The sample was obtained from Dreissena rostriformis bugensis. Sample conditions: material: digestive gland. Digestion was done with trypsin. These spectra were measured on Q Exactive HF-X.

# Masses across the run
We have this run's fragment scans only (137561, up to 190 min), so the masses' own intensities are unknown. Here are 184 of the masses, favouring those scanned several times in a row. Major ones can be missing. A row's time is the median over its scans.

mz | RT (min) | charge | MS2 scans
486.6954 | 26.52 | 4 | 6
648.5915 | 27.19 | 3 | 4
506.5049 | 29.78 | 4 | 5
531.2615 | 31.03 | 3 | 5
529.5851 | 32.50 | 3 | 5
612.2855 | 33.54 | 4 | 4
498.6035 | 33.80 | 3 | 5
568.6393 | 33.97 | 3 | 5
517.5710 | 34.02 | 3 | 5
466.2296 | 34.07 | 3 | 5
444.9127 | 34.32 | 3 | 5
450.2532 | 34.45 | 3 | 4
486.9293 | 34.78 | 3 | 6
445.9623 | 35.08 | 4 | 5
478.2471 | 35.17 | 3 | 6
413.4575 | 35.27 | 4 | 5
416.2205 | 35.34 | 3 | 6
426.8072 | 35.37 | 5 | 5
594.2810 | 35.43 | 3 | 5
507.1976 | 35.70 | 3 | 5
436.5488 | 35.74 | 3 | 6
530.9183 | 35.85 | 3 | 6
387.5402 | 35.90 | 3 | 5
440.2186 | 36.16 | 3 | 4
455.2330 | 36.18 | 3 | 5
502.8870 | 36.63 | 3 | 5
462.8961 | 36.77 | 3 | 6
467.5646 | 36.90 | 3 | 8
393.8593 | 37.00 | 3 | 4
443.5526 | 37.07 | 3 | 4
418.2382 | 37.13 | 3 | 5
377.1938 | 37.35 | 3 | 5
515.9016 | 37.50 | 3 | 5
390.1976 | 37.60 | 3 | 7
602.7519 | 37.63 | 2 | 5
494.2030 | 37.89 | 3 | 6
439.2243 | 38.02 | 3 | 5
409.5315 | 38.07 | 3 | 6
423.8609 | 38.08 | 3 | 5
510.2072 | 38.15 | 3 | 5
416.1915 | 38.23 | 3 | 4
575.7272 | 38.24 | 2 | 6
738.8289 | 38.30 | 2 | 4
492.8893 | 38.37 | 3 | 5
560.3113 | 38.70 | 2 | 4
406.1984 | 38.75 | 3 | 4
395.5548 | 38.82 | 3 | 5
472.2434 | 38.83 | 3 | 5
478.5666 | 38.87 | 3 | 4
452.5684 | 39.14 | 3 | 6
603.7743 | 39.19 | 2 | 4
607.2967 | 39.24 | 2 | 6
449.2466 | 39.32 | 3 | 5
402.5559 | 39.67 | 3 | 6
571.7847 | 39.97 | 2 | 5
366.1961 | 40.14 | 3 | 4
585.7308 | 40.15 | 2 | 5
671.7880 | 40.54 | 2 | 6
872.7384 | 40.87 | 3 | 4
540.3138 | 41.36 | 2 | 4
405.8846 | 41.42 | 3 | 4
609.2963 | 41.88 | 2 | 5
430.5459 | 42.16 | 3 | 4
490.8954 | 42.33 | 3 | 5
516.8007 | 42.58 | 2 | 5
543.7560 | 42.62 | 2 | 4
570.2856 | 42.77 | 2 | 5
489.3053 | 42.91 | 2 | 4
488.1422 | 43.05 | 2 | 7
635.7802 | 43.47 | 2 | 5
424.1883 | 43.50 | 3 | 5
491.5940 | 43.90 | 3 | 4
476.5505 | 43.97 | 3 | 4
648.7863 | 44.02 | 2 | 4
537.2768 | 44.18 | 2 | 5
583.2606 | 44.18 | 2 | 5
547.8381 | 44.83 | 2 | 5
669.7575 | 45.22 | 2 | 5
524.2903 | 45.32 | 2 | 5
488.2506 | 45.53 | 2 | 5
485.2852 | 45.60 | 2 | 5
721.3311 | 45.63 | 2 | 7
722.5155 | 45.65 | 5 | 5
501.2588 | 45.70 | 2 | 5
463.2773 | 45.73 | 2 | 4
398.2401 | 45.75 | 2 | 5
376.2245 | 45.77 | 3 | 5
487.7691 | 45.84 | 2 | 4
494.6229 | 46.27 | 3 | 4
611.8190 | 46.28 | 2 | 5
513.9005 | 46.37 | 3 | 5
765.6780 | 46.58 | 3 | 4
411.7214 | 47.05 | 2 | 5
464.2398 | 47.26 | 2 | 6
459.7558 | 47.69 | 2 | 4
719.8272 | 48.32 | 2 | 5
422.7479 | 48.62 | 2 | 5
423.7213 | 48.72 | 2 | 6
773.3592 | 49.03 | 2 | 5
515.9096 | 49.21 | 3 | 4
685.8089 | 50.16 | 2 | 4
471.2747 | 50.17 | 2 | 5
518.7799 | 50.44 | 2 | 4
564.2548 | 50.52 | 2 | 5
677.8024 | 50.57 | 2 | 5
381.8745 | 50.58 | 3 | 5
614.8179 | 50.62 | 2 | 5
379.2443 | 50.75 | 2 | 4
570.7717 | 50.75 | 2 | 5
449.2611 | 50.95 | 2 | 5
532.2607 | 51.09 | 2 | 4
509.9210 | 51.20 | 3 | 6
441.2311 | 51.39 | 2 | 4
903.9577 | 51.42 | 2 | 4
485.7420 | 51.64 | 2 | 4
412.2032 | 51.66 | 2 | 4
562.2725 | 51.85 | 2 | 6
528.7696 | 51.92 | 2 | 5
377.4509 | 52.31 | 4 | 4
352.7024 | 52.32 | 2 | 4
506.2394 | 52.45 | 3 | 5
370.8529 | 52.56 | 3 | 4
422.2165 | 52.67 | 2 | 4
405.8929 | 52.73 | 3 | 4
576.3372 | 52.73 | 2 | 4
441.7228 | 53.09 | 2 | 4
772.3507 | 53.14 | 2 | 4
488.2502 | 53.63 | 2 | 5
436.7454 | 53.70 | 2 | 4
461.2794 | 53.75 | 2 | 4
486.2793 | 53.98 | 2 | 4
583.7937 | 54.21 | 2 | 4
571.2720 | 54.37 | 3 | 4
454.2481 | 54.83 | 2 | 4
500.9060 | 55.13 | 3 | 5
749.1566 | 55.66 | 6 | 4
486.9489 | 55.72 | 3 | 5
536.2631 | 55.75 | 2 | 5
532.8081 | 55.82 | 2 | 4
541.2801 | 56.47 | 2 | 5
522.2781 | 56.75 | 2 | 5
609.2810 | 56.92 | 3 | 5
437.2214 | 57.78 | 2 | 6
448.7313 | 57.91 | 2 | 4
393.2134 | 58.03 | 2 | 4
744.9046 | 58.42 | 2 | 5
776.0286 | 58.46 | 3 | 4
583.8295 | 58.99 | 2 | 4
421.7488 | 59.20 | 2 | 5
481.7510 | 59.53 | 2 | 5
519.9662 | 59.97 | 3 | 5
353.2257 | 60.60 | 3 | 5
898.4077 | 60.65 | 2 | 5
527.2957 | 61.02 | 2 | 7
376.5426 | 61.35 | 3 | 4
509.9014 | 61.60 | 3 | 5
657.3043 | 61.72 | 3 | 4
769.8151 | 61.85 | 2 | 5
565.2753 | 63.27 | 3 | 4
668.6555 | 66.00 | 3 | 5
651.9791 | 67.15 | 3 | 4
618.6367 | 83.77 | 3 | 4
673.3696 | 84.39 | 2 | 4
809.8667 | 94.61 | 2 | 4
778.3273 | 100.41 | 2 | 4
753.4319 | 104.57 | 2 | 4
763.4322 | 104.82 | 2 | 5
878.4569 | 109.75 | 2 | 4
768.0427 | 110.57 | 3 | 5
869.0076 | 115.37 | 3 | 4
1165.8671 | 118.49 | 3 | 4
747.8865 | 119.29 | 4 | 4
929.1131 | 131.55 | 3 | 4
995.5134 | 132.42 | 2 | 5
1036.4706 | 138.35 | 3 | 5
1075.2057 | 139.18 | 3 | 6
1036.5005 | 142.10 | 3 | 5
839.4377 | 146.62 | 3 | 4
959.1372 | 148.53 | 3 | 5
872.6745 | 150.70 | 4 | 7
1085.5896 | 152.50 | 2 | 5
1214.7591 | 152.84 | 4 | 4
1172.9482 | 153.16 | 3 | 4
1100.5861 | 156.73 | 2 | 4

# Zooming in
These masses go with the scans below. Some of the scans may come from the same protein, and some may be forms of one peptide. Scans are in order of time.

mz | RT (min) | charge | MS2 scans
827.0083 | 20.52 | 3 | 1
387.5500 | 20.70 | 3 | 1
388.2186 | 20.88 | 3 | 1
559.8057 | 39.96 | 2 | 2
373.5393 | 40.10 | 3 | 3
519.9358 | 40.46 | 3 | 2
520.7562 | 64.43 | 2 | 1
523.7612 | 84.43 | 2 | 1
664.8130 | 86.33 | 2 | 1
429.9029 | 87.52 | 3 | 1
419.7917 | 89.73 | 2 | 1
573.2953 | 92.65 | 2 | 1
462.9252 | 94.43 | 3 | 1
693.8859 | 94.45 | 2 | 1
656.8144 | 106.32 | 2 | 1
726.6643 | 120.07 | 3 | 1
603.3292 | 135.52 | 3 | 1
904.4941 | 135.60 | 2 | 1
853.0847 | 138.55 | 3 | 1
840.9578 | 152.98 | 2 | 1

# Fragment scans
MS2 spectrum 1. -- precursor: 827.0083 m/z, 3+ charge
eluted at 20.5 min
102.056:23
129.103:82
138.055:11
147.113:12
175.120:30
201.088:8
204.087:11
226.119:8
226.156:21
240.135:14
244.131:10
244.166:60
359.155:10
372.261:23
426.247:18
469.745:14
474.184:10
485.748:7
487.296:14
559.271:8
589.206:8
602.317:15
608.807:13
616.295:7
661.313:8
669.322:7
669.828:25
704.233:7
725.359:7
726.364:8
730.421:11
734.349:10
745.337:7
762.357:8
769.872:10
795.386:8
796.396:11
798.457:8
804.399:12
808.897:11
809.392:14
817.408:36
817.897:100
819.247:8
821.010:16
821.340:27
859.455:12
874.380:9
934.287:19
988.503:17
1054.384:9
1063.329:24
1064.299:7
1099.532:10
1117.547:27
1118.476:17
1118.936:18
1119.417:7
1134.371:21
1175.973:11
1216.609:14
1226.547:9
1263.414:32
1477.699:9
Rank 1: KDDENEEEDEENEEVD(me)VEAAK
ID confidence: 15%
Other possibilities: KDDENEEEDEENEEVDVE(me)AAK (confidence 10%); KDDENEEEDEENE(me)EVDVEAAK (confidence 5%); KDDENEEEDEENEE(me)VDVEAAK (confidence 5%)
The doubt is over which residue is modified.
Source protein: X-linked retinitis pigmentosa GTPase regulator (DPMN_042289, A0A9D4D0V2, Dreissena polymorpha), if the peptide is right
Fragment matches (first sequence): y(1)-H2O at 129.10; p-NH3^3+ at 821.34; y(10) at 1117.55; immonium E at 102.06; p-H2O^3+ at 821.01; y(1) at 147.11; y(20)^2+ at 1175.97; b(3) at 359.16; b(2) at 244.13; y(10)-H2O at 1099.53; b(2)-H2O at 226.12; y(10)^2+ at 559.27

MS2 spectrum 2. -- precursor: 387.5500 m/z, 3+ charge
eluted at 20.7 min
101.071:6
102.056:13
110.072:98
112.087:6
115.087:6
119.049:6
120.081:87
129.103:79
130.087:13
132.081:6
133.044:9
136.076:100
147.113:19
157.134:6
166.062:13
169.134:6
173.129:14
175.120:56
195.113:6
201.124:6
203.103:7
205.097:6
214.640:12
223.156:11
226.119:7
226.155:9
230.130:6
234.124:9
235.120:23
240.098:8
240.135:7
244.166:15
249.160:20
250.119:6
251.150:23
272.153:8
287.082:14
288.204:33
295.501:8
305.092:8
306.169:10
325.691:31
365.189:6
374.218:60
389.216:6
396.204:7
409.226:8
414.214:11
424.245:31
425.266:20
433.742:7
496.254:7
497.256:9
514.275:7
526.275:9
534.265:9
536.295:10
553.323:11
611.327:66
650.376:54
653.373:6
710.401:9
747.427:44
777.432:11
Rank 1: YLHPPQHLR
ID confidence: 99%
Source protein: C3H1-type domain-containing protein (DPMN_133747, A0A9D4JD66, Dreissena polymorpha)
Fragment matches: immonium Y at 136.08; immonium H at 110.07; y(6)^2+ at 374.22; y(1) at 175.12; y(5) at 650.38; y(6) at 747.43; y(2) at 288.20; y(5)^2+ at 325.69; int HP at 235.12; int LH at 251.15; a(2) at 249.16; y(3) at 425.27; int LH-CO at 223.16; y(4) at 553.32; b(3) at 414.21; y(4)-NH3 at 536.30; y(7)^3+ at 295.50; b(3)-H2O at 396.20; int PQ at 226.12; int PP at 195.11; immonium Q at 101.07; immonium R-NH3 at 112.09

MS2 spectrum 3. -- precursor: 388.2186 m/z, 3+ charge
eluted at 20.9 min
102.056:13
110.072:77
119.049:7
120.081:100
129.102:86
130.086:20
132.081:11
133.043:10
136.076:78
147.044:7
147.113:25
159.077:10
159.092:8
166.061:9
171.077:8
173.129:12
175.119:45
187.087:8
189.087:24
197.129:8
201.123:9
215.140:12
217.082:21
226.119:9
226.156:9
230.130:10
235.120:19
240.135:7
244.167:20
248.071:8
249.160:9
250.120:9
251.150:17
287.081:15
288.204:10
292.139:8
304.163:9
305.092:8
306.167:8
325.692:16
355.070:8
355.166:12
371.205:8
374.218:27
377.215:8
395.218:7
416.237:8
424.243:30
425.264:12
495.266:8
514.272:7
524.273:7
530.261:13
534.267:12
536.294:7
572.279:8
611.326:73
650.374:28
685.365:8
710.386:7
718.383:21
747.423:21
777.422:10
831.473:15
Rank 1: YLHPPQHLR at M+2
ID confidence: 99%
Source protein: C3H1-type domain-containing protein (DPMN_133747, A0A9D4JD66, Dreissena polymorpha)
Fragment matches: immonium Y at 136.08; immonium H at 110.07; y(1) at 175.12; y(5) at 650.37; y(6)^2+ at 374.22; y(6) at 747.42; y(5)^2+ at 325.69; y(3) at 425.26; y(2) at 288.20; a(2) at 249.16; y(4)-NH3 at 536.29

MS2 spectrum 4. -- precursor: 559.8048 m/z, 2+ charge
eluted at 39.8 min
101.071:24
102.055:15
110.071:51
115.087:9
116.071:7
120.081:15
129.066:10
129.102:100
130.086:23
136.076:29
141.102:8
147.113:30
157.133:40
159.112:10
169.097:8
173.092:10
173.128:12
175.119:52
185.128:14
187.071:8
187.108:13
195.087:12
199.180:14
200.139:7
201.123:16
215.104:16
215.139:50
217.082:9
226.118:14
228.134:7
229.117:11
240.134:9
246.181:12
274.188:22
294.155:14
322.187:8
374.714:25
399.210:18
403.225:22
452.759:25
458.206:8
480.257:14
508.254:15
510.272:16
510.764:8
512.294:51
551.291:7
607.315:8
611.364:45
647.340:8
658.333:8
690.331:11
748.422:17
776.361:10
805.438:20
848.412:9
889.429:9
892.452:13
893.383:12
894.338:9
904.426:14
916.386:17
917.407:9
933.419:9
Rank 1: VDVGHVISHR
ID confidence: 99%
Source protein: Uncharacterized protein (DPMN_032298, A0A9D4M2L6, Dreissena polymorpha)
Fragment matches: y(1) at 175.12; y(4) at 512.29; immonium H at 110.07; y(5) at 611.36; y(6)^2+ at 374.71; y(8)^2+ at 452.76; y(7)^2+ at 403.23; y(7) at 805.44; y(3) at 399.21; y(6) at 748.42; b(2) at 215.10; y(9)^2+ at 510.27; b(5) at 508.25; a(5) at 480.26; int VGH at 294.16; a(2) at 187.11; b(6) at 607.32; p-NH3^2+ at 551.29

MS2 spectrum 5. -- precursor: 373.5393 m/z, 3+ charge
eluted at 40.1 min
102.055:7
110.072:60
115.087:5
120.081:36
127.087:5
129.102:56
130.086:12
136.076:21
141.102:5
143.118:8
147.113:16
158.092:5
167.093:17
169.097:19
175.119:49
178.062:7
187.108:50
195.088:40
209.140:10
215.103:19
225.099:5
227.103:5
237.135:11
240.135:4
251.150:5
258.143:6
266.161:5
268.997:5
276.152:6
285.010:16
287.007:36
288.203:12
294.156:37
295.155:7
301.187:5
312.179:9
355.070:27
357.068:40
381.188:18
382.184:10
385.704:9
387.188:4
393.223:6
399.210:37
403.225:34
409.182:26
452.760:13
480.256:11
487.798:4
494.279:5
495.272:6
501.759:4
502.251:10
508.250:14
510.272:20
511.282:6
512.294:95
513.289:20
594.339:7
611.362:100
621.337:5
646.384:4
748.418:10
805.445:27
The same neutral mass as scan 4, at another charge and at about the same time. Shared peaks include that scan's y(3), y(4), y(5), y(6), y(7), y(7)^2+, y(8)^2+ and y(9)^2+.
Rank 1: VDVGHVISHR
ID confidence: 99%
Source protein: Uncharacterized protein (DPMN_032298, A0A9D4M2L6, Dreissena polymorpha)
Fragment matches: y(5) at 611.36; y(4) at 512.29; immonium H at 110.07; a(2) at 187.11; y(1) at 175.12; int GH at 195.09; int VGH at 294.16; y(3) at 399.21; y(7)^2+ at 403.23; y(7) at 805.45; int DVGH at 409.18; y(9)^2+ at 510.27; b(2) at 215.10; int GH-CO at 167.09; b(5) at 508.25; y(8)^2+ at 452.76; a(5) at 480.26; int HV at 237.14; y(3)-NH3 at 382.18; int HV-CO at 209.14; y(6) at 748.42; y(2) at 312.18; y(2)-NH3 at 295.16; y(5)-NH3 at 594.34; int VGHV at 393.22; y(4)-NH3 at 495.27; y(1)-NH3 at 158.09; int SH at 225.10; y(4)-H2O at 494.28; y(9)-NH3^2+ at 501.76

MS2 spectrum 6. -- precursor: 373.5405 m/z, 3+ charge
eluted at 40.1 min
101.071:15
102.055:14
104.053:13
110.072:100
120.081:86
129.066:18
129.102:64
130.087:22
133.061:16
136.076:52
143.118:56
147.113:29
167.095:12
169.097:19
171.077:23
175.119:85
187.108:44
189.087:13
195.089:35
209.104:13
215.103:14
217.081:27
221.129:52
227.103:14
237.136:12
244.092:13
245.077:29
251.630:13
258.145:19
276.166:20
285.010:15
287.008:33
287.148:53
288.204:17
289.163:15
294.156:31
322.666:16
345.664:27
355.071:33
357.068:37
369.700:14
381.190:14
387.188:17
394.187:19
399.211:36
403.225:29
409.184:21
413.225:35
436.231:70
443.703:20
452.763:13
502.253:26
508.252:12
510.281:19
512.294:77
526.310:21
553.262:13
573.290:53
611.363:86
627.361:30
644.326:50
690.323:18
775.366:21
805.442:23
Same precursor as scan 5 and at about the same time. Recurring here: scan 5's b(5), y(1), y(3), y(4), y(5), y(7), y(7)^2+ and y(8)^2+.
Rank 1: VDVGHVISHR
ID confidence: 99%
Source protein: Uncharacterized protein (DPMN_032298, A0A9D4M2L6, Dreissena polymorpha)
Fragment matches: immonium H at 110.07; y(5) at 611.36; y(1) at 175.12; y(4) at 512.29; a(2) at 187.11; y(3) at 399.21; int VGH at 294.16; y(7)^2+ at 403.23; y(7) at 805.44; int DVGH at 409.18; b(2) at 215.10; y(8)^2+ at 452.76; b(5) at 508.25

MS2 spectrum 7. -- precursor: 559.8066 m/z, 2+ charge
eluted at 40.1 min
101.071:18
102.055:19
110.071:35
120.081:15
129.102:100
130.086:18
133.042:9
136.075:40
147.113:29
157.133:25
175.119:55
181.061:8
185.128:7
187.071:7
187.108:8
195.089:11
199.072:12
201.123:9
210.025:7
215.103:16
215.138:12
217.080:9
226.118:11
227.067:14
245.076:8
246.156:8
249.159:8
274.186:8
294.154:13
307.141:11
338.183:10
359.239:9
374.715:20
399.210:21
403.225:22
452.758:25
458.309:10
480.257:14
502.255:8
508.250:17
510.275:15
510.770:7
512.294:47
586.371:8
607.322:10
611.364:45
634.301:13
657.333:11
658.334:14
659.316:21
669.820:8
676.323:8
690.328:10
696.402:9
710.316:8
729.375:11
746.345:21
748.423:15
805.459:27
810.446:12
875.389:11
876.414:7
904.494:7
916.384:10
Same neutral mass as scan 6, at another charge and at about the same time. Recurring here: scan 6's b(2), b(5), y(1), y(3), y(4), y(5), y(7)^2+ and y(8)^2+.
Rank 1: VDVGHVISHR
ID confidence: 99%
Source protein: Uncharacterized protein (DPMN_032298, A0A9D4M2L6, Dreissena polymorpha)
Fragment matches: y(1) at 175.12; y(4) at 512.29; y(5) at 611.36; immonium H at 110.07; y(8)^2+ at 452.76; y(7)^2+ at 403.23; y(3) at 399.21; y(6)^2+ at 374.72; b(5) at 508.25; b(2) at 215.10; y(9)^2+ at 510.28; y(6) at 748.42; a(5) at 480.26; int VGH at 294.15; int ISH at 338.18; b(6) at 607.32; a(2) at 187.11

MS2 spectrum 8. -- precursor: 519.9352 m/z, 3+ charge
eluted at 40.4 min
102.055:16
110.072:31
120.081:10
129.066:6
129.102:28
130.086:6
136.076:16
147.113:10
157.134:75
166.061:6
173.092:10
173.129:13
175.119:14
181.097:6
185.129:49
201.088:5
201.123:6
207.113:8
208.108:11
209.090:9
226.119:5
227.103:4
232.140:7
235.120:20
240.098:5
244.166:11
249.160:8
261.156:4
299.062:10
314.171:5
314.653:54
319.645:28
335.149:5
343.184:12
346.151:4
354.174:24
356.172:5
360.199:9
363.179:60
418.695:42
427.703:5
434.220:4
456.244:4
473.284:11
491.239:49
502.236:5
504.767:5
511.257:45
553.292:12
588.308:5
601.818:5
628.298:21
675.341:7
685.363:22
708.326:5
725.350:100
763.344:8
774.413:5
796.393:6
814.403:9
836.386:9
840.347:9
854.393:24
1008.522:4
Rank 1: FAHPPPHVEVQSGR
ID confidence: 90%
Source protein: C3H1-type domain-containing protein (DPMN_133747, A0A9D4JD66, Dreissena polymorpha)
Fragment matches: immonium H at 110.07; immonium E at 102.06; y(1) at 175.12; y(10)^2+ at 553.29; immonium F at 120.08; y(6) at 675.34; y(2) at 232.14; y(9)^2+ at 504.77; b(3) at 356.17; y(7) at 774.41; y(11)^2+ at 601.82; y(8)^2+ at 456.24; y(9) at 1008.52
Probable second peptide in the scan: QPEPDIQGR, charge 2, m/z 520.26; its peaks: b(2) at 226.12; y(3) at 360.20; y(4) at 473.28; y(5) at 588.31; y(6) at 685.36; y(7) at 814.40

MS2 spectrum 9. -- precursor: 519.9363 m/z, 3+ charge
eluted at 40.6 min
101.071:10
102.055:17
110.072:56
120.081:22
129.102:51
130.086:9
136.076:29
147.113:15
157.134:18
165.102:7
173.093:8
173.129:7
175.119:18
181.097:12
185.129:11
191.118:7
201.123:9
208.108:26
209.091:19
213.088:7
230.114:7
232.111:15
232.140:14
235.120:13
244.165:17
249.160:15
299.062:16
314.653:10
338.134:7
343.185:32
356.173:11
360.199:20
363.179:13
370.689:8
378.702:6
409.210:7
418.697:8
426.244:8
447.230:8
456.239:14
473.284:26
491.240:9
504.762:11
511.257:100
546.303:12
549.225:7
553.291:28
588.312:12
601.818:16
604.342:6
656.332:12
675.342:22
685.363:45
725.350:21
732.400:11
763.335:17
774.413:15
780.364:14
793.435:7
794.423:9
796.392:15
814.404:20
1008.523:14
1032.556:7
The same precursor as scan 8 and at about the same time. The peaks in common include that scan's y(2), y(6), y(7), y(8)^2+, y(9), y(9)^2+, y(10)^2+ and y(11)^2+.
Rank 1: FAHPPPHVEVQSGR
ID confidence: 99%
Source protein: C3H1-type domain-containing protein (DPMN_133747, A0A9D4JD66, Dreissena polymorpha)
Fragment matches: immonium H at 110.07; y(10)^2+ at 553.29; y(6) at 675.34; immonium F at 120.08; y(1) at 175.12; immonium E at 102.06; y(11)^2+ at 601.82; y(7) at 774.41; y(2) at 232.14; y(8)^2+ at 456.24; y(9) at 1008.52; y(5) at 546.30; b(3) at 356.17; y(9)^2+ at 504.76; immonium Q at 101.07; y(4) at 447.23; a(2) at 191.12; y(7)-H2O^2+ at 378.70
Probable second peptide in the scan: QPEPDIQGR, charge 2, m/z 520.26; its peaks: y(3) at 360.20; y(4) at 473.28; y(5) at 588.31; y(6) at 685.36; y(7) at 814.40

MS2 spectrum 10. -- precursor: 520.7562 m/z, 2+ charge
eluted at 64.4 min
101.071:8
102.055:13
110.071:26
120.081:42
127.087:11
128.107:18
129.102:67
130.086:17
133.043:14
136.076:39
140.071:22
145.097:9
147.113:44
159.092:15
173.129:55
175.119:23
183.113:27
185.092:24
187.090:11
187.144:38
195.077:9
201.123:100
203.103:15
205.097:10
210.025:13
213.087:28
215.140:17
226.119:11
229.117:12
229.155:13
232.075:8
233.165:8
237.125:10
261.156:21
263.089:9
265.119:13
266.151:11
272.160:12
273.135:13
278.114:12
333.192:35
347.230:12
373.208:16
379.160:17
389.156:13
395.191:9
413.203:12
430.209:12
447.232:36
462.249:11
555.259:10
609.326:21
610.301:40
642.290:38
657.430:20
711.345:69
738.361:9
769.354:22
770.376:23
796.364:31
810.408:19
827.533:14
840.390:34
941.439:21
Rank 1: VTAC(cam)FDSIK
ID confidence: 99%
Source protein: C3H1-type domain-containing protein (DPMN_133747, A0A9D4JD66, Dreissena polymorpha)
Fragment matches: b(2) at 201.12; y(1)-H2O at 129.10; a(2) at 173.13; y(1) at 147.11; immonium F at 120.08; y(7) at 840.39; b(2)-H2O at 183.11; y(6) at 769.35; y(8) at 941.44; y(5) at 609.33; y(1)-NH3 at 130.09; immonium C(cam) at 133.04; y(3) at 347.23; b(3) at 272.16

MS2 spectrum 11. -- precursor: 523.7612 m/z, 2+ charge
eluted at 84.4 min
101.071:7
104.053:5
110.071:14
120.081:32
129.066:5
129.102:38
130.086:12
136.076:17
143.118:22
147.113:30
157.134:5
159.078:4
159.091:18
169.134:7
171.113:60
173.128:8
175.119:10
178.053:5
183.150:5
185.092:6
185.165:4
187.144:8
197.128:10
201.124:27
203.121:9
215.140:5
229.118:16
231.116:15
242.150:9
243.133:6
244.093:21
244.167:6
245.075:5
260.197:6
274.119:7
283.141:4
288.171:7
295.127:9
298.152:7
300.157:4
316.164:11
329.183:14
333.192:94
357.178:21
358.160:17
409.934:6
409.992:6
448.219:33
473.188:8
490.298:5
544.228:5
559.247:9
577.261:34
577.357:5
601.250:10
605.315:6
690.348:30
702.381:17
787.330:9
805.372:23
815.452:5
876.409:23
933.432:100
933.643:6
Rank 1: IGADIEDWK
ID confidence: 99%
Source protein: Uncharacterized protein (DPMN_032298, A0A9D4M2L6, Dreissena polymorpha)
Fragment matches: y(8) at 933.43; y(2) at 333.19; b(2) at 171.11; y(1)-H2O at 129.10; y(4) at 577.26; y(3) at 448.22; y(5) at 690.35; y(1) at 147.11; int DI-CO at 201.12; y(6) at 805.37; y(7) at 876.41; a(2) at 143.12; b(4) at 357.18; int GAD at 244.09; immonium W at 159.09; int DIE at 358.16; int DI at 229.12; a(4) at 329.18; y(1)-NH3 at 130.09; y(2)-NH3 at 316.16; b(3) at 242.15; y(4)-H2O at 559.25; int DIED at 473.19; int GA-CO at 101.07; int IE at 243.13; int GA at 129.07; int IE-CO at 215.14; int ED at 245.08; int ADI at 300.16

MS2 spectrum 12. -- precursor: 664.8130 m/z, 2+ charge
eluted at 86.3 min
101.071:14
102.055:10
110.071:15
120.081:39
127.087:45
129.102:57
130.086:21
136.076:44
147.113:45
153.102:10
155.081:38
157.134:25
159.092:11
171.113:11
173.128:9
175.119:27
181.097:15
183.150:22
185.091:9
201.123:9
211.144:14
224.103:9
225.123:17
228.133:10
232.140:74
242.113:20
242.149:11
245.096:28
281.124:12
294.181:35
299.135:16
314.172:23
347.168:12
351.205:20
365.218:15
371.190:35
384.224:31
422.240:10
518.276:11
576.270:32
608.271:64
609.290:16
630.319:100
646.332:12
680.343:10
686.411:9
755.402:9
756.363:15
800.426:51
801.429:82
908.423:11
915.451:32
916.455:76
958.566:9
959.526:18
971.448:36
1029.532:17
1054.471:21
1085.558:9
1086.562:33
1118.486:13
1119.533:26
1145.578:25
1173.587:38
Rank 1: IPM(ox)SQFEDAFK
ID confidence: 99%
Source protein: Uncharacterized protein (DPMN_032298, A0A9D4M2L6, Dreissena polymorpha)
Fragment matches: y(10)^2+ at 608.27; y(1)-H2O at 129.10; y(1) at 147.11; immonium F at 120.08; y(8) at 971.45; y(2) at 294.18; y(10)-CH4SO^2+ at 576.27; a(2) at 183.15; y(1)-NH3 at 130.09; y(5) at 609.29; y(3) at 365.22; y(6) at 756.36; immonium Q at 101.07; b(2) at 211.14; y(9) at 1118.49; immonium E at 102.06

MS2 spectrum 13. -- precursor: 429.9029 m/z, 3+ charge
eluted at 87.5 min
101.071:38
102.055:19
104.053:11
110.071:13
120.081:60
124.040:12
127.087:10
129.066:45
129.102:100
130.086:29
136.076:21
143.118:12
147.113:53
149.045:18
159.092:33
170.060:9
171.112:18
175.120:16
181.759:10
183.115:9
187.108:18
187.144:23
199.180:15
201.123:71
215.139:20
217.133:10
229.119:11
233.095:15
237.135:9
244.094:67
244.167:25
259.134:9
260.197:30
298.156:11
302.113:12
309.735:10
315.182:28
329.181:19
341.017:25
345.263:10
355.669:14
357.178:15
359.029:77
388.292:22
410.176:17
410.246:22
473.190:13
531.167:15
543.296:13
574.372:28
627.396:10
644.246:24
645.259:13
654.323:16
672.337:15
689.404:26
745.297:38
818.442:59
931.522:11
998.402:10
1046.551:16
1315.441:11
Relative to scan 11, the neutral mass is about 241.18 Da heavier. Recurring here: scan 11's b(2), b(4) and y(1). Shifted by that mass: that scan's y(2) to 574.37 (y(4) here), y(3) to 689.40 (y(5) here), y(4) to 818.44 (y(6) here), y(5) to 931.52 (y(7) here), y(6) to 1046.55 (y(8) here).
Rank 1: IGADIEDWKLK
ID confidence: 99%
Source protein: Uncharacterized protein (DPMN_032298, A0A9D4M2L6, Dreissena polymorpha)
Fragment matches: y(1)-H2O at 129.10; int GAD at 244.09; y(6) at 818.44; y(1) at 147.11; immonium W at 159.09; y(2) at 260.20; y(1)-NH3 at 130.09; y(4) at 574.37; y(5) at 689.40; y(3) at 388.29; a(4) at 329.18; immonium E at 102.06; b(2) at 171.11; y(8) at 1046.55; b(4) at 357.18; int DIED at 473.19; int DWKL at 543.30; a(2) at 143.12; y(7) at 931.52

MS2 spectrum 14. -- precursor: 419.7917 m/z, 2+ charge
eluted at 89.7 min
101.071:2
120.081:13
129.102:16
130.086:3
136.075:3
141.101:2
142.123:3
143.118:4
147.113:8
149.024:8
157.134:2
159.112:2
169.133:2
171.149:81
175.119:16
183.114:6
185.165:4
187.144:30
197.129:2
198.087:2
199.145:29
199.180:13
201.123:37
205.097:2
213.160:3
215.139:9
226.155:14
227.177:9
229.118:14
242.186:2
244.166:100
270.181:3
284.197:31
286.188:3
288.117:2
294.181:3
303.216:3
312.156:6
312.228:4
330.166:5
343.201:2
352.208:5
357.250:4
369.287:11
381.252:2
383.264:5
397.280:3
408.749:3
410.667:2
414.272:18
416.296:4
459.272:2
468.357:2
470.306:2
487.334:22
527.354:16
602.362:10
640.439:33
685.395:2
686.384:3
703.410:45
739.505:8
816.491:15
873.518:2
Rank 1: VVLIGLPK
ID confidence: 99%
Source protein: Uncharacterized protein (DPMN_032298, A0A9D4M2L6, Dreissena polymorpha)
Fragment matches: y(2) at 244.17; a(2) at 171.15; y(6) at 640.44; int LIG at 284.20; b(2) at 199.15; y(4) at 414.27; y(5) at 527.35; y(1)-H2O at 129.10; y(2)-H2O at 226.16; int LI-CO at 199.18; int LI at 227.18; y(1) at 147.11; y(7) at 739.51; int VLIG at 383.26; b(3) at 312.23; int VL-CO at 185.17; y(3) at 357.25; int VL at 213.16; y(1)-NH3 at 130.09; int LIGL at 397.28; int IGLP at 381.25

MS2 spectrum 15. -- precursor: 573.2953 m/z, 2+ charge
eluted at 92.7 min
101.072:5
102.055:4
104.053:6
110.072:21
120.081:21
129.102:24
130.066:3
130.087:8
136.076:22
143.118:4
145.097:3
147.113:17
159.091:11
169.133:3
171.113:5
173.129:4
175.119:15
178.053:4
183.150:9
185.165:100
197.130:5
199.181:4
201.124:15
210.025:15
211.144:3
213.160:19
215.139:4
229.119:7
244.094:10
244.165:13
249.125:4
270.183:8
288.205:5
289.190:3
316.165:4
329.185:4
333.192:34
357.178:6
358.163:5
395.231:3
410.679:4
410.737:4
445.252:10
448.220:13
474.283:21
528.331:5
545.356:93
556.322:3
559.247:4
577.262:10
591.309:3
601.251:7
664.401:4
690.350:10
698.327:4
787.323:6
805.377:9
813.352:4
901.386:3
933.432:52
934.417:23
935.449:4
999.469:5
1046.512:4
Compared with scan 11, the neutral mass is about 99.07 Da heavier. The peaks in common include that scan's y(1), y(2), y(3), y(4), y(5), y(6) and y(8). Moved by the same mass: that scan's b(2) to 270.18 (b(3) here).
Rank 1: VIGADIEDWK
ID confidence: 99%
Source protein: Uncharacterized protein (DPMN_032298, A0A9D4M2L6, Dreissena polymorpha)
Fragment matches: a(2) at 185.17; y(8) at 933.43; y(2) at 333.19; y(1)-H2O at 129.10; b(2) at 213.16; y(1) at 147.11; int DI-CO at 201.12; y(3) at 448.22; immonium W at 159.09; int GAD at 244.09; y(5) at 690.35; y(4) at 577.26; y(6) at 805.38; y(1)-NH3 at 130.09; b(3) at 270.18; int DI at 229.12; int IGAD at 357.18; int IG at 171.11; int DIE at 358.16; b(9) at 999.47; immonium E at 102.06; y(9) at 1046.51; int IG-CO at 143.12; y(2)-NH3 at 316.17; y(4)-H2O at 559.25

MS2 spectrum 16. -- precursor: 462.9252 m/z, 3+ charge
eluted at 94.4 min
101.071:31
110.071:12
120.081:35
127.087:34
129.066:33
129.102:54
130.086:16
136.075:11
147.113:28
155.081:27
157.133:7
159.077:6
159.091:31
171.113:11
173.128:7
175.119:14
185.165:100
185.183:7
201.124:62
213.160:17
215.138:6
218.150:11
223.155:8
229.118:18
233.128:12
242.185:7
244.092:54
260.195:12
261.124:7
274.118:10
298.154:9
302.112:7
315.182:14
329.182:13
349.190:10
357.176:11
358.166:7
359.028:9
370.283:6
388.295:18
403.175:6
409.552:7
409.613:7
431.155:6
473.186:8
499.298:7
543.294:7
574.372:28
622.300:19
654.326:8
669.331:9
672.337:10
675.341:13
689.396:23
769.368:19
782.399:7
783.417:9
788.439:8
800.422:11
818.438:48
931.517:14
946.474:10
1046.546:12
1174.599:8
Against scan 13, the neutral mass is about 99.07 Da heavier. Shared peaks include that scan's y(1), y(2), y(3), y(4), y(5), y(6), y(7) and y(8).
Rank 1: VIGADIEDWKLK
ID confidence: 99%
Source protein: Uncharacterized protein (DPMN_032298, A0A9D4M2L6, Dreissena polymorpha)
Fragment matches: a(2) at 185.17; int GAD at 244.09; y(1)-H2O at 129.10; y(6) at 818.44; immonium W at 159.09; y(4) at 574.37; y(1) at 147.11; y(5) at 689.40; y(3) at 388.30; b(2) at 213.16; y(1)-NH3 at 130.09; y(7) at 931.52; y(8) at 1046.55; y(2) at 260.20; y(6)-H2O at 800.42; int IGAD at 357.18; y(10) at 1174.60; int DIED at 473.19; int DWKL at 543.29; a(3) at 242.19; int EDW at 431.16; y(3)-H2O at 370.28

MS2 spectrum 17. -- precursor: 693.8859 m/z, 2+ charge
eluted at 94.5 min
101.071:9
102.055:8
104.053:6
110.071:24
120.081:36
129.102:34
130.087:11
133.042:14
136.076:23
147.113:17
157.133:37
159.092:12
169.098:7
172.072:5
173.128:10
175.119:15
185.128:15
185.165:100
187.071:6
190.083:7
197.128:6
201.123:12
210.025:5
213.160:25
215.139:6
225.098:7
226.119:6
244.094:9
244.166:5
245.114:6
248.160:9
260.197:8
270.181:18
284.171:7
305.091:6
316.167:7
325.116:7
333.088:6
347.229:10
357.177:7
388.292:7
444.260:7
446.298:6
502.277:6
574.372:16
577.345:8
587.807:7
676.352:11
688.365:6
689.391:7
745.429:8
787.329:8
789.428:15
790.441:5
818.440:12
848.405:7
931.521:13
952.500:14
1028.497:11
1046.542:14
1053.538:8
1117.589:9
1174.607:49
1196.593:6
The same neutral mass as scan 16, in a different charge state and at about the same time. Shared peaks include that scan's y(2), y(3), y(4), y(5), y(6), y(7), y(8) and y(10).
Rank 1: VIGADIEDWKLK
ID confidence: 99%
Source protein: Uncharacterized protein (DPMN_032298, A0A9D4M2L6, Dreissena polymorpha)
Fragment matches: a(2) at 185.17; y(10) at 1174.61; y(1)-H2O at 129.10; b(2) at 213.16; b(3) at 270.18; y(1) at 147.11; y(4) at 574.37; y(8) at 1046.54; y(7) at 931.52; immonium W at 159.09; y(6) at 818.44; y(1)-NH3 at 130.09; int GAD at 244.09; y(9) at 1117.59; y(2) at 260.20; immonium E at 102.06; y(10)^2+ at 587.81; y(5) at 689.39; int IGAD at 357.18; y(3) at 388.29

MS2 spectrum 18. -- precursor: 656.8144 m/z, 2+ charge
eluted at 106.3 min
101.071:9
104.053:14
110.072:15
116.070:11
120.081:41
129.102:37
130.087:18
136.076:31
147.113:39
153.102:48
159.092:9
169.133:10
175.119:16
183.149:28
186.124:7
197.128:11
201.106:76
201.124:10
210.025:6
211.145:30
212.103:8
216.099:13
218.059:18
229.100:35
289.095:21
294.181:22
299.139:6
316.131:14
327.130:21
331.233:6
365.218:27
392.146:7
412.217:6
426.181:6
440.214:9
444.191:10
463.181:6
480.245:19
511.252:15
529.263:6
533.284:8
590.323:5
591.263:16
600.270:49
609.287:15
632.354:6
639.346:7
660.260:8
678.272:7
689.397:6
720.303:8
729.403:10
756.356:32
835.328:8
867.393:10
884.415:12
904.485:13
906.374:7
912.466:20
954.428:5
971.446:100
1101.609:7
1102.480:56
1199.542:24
Compared with scan 12, the neutral mass is about 16.00 Da lighter. The peaks in common include that scan's b(2), y(1), y(2), y(3), y(5), y(6) and y(8). Moved by the same mass, divided by the ion's charge: that scan's y(9) to 1102.48, y(10)^2+ to 600.27.
Rank 1: IPMSQFEDAFK
ID confidence: 99%
Source protein: Uncharacterized protein (DPMN_032298, A0A9D4M2L6, Dreissena polymorpha)
Fragment matches: y(8) at 971.45; int PM-CO at 201.11; y(9) at 1102.48; y(10)^2+ at 600.27; immonium F at 120.08; y(1) at 147.11; y(1)-H2O at 129.10; int PM at 229.10; y(6) at 756.36; b(2) at 211.15; a(2) at 183.15; y(3) at 365.22; y(10) at 1199.54; y(2) at 294.18; y(4) at 480.25; y(1)-NH3 at 130.09; y(10)-H2O^2+ at 591.26; y(5) at 609.29; int PMS at 316.13; immonium M at 104.05; int SQ at 216.10; y(7) at 884.42; y(7)-NH3 at 867.39; int PMSQ at 444.19; immonium Q at 101.07; int PMSQFE at 720.30; int FED at 392.15; int FEDA at 463.18; y(8)-NH3 at 954.43

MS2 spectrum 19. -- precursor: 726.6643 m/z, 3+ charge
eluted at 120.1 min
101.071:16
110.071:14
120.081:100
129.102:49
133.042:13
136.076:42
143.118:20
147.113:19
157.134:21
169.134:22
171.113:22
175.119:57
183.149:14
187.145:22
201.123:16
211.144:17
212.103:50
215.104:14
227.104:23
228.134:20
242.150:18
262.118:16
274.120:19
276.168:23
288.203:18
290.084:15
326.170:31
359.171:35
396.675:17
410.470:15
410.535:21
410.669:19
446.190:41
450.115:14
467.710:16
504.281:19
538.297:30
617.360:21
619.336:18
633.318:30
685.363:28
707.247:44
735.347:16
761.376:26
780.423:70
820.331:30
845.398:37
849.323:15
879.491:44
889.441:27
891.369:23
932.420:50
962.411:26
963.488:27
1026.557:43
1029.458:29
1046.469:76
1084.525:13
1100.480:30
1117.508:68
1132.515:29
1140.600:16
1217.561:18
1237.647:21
Rank 1: IC(cam)EC(pam)SGVAAVANSC(cam)FSYLR
ID confidence: 70%
Source protein: Uncharacterized protein (DPMN_032298, A0A9D4M2L6, Dreissena polymorpha), if the peptide is right
Fragment matches: immonium F at 120.08; y(8) at 1046.47; y(9) at 1117.51; y(1) at 175.12; y(7) at 932.42; immonium Y at 136.08; y(6) at 845.40; y(4) at 538.30; y(9)-NH3 at 1100.48; b(7) at 820.33; b(11) at 1132.52; y(5) at 685.36; b(9) at 962.41; b(8) at 891.37; int GVA at 228.13; b(2) at 274.12; y(2) at 288.20; int VAA at 242.15; immonium C(cam) at 133.04

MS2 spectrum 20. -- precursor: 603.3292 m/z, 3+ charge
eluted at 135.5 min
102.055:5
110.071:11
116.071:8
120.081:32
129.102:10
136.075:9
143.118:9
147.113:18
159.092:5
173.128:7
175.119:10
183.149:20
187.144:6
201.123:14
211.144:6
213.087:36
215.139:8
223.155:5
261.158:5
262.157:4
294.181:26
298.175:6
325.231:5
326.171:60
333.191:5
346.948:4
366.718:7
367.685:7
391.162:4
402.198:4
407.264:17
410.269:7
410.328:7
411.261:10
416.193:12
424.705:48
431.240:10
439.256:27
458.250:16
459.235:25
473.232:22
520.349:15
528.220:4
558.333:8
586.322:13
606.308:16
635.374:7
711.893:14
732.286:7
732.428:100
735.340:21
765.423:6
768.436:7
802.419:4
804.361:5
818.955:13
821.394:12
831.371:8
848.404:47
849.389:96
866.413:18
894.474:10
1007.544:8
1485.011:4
Rank 1: QPLHFENPLPDILFK
ID confidence: 99%
Source protein: Uncharacterized protein (DPMN_032298, A0A9D4M2L6, Dreissena polymorpha)
Fragment matches: y(6) at 732.43; b(7)-NH3 at 849.39; int LPD at 326.17; b(7)-H2O^2+ at 424.71; b(7)-H2O at 848.40; int PD at 213.09; immonium F at 120.08; int LPDI at 439.26; y(2) at 294.18; b(4)-NH3 at 459.24; b(8)-H2O^2+ at 473.23; b(6)-NH3 at 735.34; int PL-CO at 183.15; b(7) at 866.41; y(1) at 147.11; y(3) at 407.26; b(5)-NH3 at 606.31; b(4)-H2O at 458.25; y(4) at 520.35; int PDILF at 586.32; immonium H at 110.07; y(1)-H2O at 129.10; y(5) at 635.37; b(6)-H2O^2+ at 367.69; y(6)^2+ at 366.72; int PL at 211.14; int LF at 261.16; immonium E at 102.06; int FEN at 391.16; int HFEN at 528.22

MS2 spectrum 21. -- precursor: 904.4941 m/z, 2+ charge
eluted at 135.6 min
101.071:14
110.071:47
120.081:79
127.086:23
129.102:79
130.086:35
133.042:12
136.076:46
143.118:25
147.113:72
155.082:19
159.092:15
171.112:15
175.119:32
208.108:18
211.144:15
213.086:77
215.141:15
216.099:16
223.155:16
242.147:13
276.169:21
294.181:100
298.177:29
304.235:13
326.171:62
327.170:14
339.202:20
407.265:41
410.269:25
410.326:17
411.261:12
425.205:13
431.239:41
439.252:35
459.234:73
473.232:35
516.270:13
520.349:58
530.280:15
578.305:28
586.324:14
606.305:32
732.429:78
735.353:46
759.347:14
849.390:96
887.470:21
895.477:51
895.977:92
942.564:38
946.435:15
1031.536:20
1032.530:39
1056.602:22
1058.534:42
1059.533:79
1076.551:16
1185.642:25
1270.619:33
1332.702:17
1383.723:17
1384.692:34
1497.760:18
The same neutral mass as scan 20, at another charge and at about the same time. Shared peaks include scan 20's y(1), y(2), y(3), y(4) and y(6).
Rank 1: QPLHFENPLPDILFK
ID confidence: 99%
Source protein: Uncharacterized protein (DPMN_032298, A0A9D4M2L6, Dreissena polymorpha)
Fragment matches: y(2) at 294.18; b(7)-NH3 at 849.39; p-NH3^2+ at 895.98; immonium F at 120.08; b(9)-NH3 at 1059.53; y(1)-H2O at 129.10; y(6) at 732.43; int PD at 213.09; b(4)-NH3 at 459.23; y(1) at 147.11; int LPD at 326.17; y(4) at 520.35; p-H2O^2+ at 895.48; immonium H at 110.07; b(9)-H2O at 1058.53; y(3) at 407.27; y(8) at 942.56; int LPDI at 439.25; y(1)-NH3 at 130.09; b(8)-H2O^2+ at 473.23; b(12)-NH3 at 1384.69; b(11)-H2O at 1270.62; b(5)-NH3 at 606.31; b(10)-H2O^2+ at 578.31; y(10) at 1185.64; y(9) at 1056.60; y(2)-H2O at 276.17; b(3) at 339.20; b(2)-H2O at 208.11; b(13)-NH3 at 1497.76; b(9) at 1076.55; int PL at 211.14; b(8)-NH3 at 946.44; int PDILF at 586.32; a(1) at 101.07

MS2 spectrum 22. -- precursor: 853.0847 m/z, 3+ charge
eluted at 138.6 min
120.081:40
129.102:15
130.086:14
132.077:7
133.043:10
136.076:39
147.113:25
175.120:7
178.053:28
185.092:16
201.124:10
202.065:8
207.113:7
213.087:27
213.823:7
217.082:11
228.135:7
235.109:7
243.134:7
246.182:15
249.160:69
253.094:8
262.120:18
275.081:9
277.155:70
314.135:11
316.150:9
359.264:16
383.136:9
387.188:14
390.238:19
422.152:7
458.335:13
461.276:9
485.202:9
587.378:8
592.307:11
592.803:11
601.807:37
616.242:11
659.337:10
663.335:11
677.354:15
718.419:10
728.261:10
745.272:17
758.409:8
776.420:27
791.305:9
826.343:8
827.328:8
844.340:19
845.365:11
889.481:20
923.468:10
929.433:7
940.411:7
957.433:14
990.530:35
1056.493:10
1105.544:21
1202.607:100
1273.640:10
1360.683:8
Rank 1: YLIASEVFNC(cam)SAPDTGNMEVLVK
ID confidence: 75%
Fragment matches: y(11) at 1202.61; b(2) at 277.16; a(2) at 249.16; immonium F at 120.08; immonium Y at 136.08; y(11)^2+ at 601.81; y(9) at 990.53; b(7) at 776.42; int PD at 213.09; y(1) at 147.11; y(10) at 1105.54; y(8) at 889.48; b(3) at 390.24; int FN at 262.12; int PD-CO at 185.09; y(3) at 359.26; b(6) at 677.35; y(1)-H2O at 129.10; y(2) at 246.18; int ASEV at 387.19; y(1)-NH3 at 130.09; y(4) at 458.34; int SE at 217.08; y(11)-H2O^2+ at 592.80; int PDT at 314.14; int PDTGNM at 616.24; b(6)-H2O at 659.34; y(12) at 1273.64; y(6) at 718.42; immonium C(cam) at 133.04; int NC(cam) at 275.08; int SEV at 316.15; int PDTGN at 485.20; b(4) at 461.28; y(5) at 587.38; b(7)-H2O at 758.41; y(13) at 1360.68; int FNC(cam) at 422.15

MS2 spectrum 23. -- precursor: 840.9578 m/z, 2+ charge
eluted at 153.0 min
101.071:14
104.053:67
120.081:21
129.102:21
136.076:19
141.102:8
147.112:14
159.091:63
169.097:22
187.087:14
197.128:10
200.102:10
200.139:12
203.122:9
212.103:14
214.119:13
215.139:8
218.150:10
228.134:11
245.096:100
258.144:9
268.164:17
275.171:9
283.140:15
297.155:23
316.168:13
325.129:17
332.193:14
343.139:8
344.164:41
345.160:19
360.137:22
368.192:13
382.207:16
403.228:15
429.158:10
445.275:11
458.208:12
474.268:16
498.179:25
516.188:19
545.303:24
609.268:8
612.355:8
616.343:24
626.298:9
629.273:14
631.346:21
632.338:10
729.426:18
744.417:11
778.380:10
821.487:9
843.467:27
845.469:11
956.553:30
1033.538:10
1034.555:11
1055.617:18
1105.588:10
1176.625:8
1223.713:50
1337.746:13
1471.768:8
Rank 1: (ac)-AMVNPAVLNLAAAANAK
ID confidence: 99%
Source protein: C3H1-type domain-containing protein (DPMN_133747, A0A9D4JD66, Dreissena polymorpha)
Fragment matches: b(2) at 245.10; immonium M at 104.05; y(13) at 1223.71; b(3) at 344.16; y(10) at 956.55; y(9) at 843.47; y(6) at 545.30; y(7) at 616.34; int PA at 169.10; y(1)-H2O at 129.10; int MVN at 345.16; y(11) at 1055.62; y(8) at 729.43; int PAV at 268.16; y(5) at 474.27; int VNPA at 382.21; y(4) at 403.23; int NPA at 283.14; y(1) at 147.11; y(3) at 332.19; int NP at 212.10; a(3) at 316.17; y(14) at 1337.75; int VN at 214.12; b(4) at 458.21; y(2)-H2O at 200.14; int LN at 228.13; y(2) at 218.15; b(6) at 626.30; y(13)^2+ at 612.36; int PA-CO at 141.10; b(6)-NH3 at 609.27

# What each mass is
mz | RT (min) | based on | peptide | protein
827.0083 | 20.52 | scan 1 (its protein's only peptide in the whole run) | KDDENEEEDEENEEVD(me)VEAAK (only a guess) | X-linked retinitis pigmentosa GTPase regulator (A0A9D4D0V2), if the peptide is right (rests on one peptide)
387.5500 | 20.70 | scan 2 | YLHPPQHLR | C3H1-type domain-containing protein (A0A9D4JD66)
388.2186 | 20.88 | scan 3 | YLHPPQHLR at M+2 | C3H1-type domain-containing protein (A0A9D4JD66)
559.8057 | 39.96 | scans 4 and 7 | VDVGHVISHR | Uncharacterized protein (A0A9D4M2L6)
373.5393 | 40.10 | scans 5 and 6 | VDVGHVISHR | Uncharacterized protein (A0A9D4M2L6)
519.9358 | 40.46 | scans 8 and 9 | FAHPPPHVEVQSGR | C3H1-type domain-containing protein (A0A9D4JD66)
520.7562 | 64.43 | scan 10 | VTAC(cam)FDSIK | C3H1-type domain-containing protein (A0A9D4JD66)
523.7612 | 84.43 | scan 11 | IGADIEDWK | Uncharacterized protein (A0A9D4M2L6)
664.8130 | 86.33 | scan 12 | IPM(ox)SQFEDAFK | Uncharacterized protein (A0A9D4M2L6)
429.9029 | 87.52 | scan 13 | IGADIEDWKLK | Uncharacterized protein (A0A9D4M2L6)
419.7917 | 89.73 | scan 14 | VVLIGLPK | Uncharacterized protein (A0A9D4M2L6)
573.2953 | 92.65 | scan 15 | VIGADIEDWK | Uncharacterized protein (A0A9D4M2L6)
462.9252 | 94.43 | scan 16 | VIGADIEDWKLK | Uncharacterized protein (A0A9D4M2L6)
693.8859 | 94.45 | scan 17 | VIGADIEDWKLK | Uncharacterized protein (A0A9D4M2L6)
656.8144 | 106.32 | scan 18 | IPMSQFEDAFK | Uncharacterized protein (A0A9D4M2L6)
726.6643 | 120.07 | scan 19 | IC(cam)EC(pam)SGVAAVANSC(cam)FSYLR (uncertain) | Uncharacterized protein (A0A9D4M2L6), if the peptide is right
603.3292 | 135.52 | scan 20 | QPLHFENPLPDILFK | Uncharacterized protein (A0A9D4M2L6)
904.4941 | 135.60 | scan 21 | QPLHFENPLPDILFK | Uncharacterized protein (A0A9D4M2L6)
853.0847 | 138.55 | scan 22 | YLIASEVFNC(cam)SAPDTGNMEVLVK (uncertain) | -
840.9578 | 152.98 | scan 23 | (ac)-AMVNPAVLNLAAAANAK | C3H1-type domain-containing protein (A0A9D4JD66)

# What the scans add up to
- Scans 2, 3, 8, 9, 10 and 23: 4 peptides of C3H1-type domain-containing protein (DPMN_133747, A0A9D4JD66, Dreissena polymorpha). These scans cover residues 2-18, 45-67 and 79-87 of its 312 residues.
- Scans 4, 5, 6, 7, 11, 12, 13, 14, 15, 16, 17, 18, 20 and 21: 8 peptides of Uncharacterized protein (DPMN_032298, A0A9D4M2L6, Dreissena polymorpha). These scans cover residues 205-216, 273-295 and 323-343 of its 575 residues. Scan 19 may belong here too.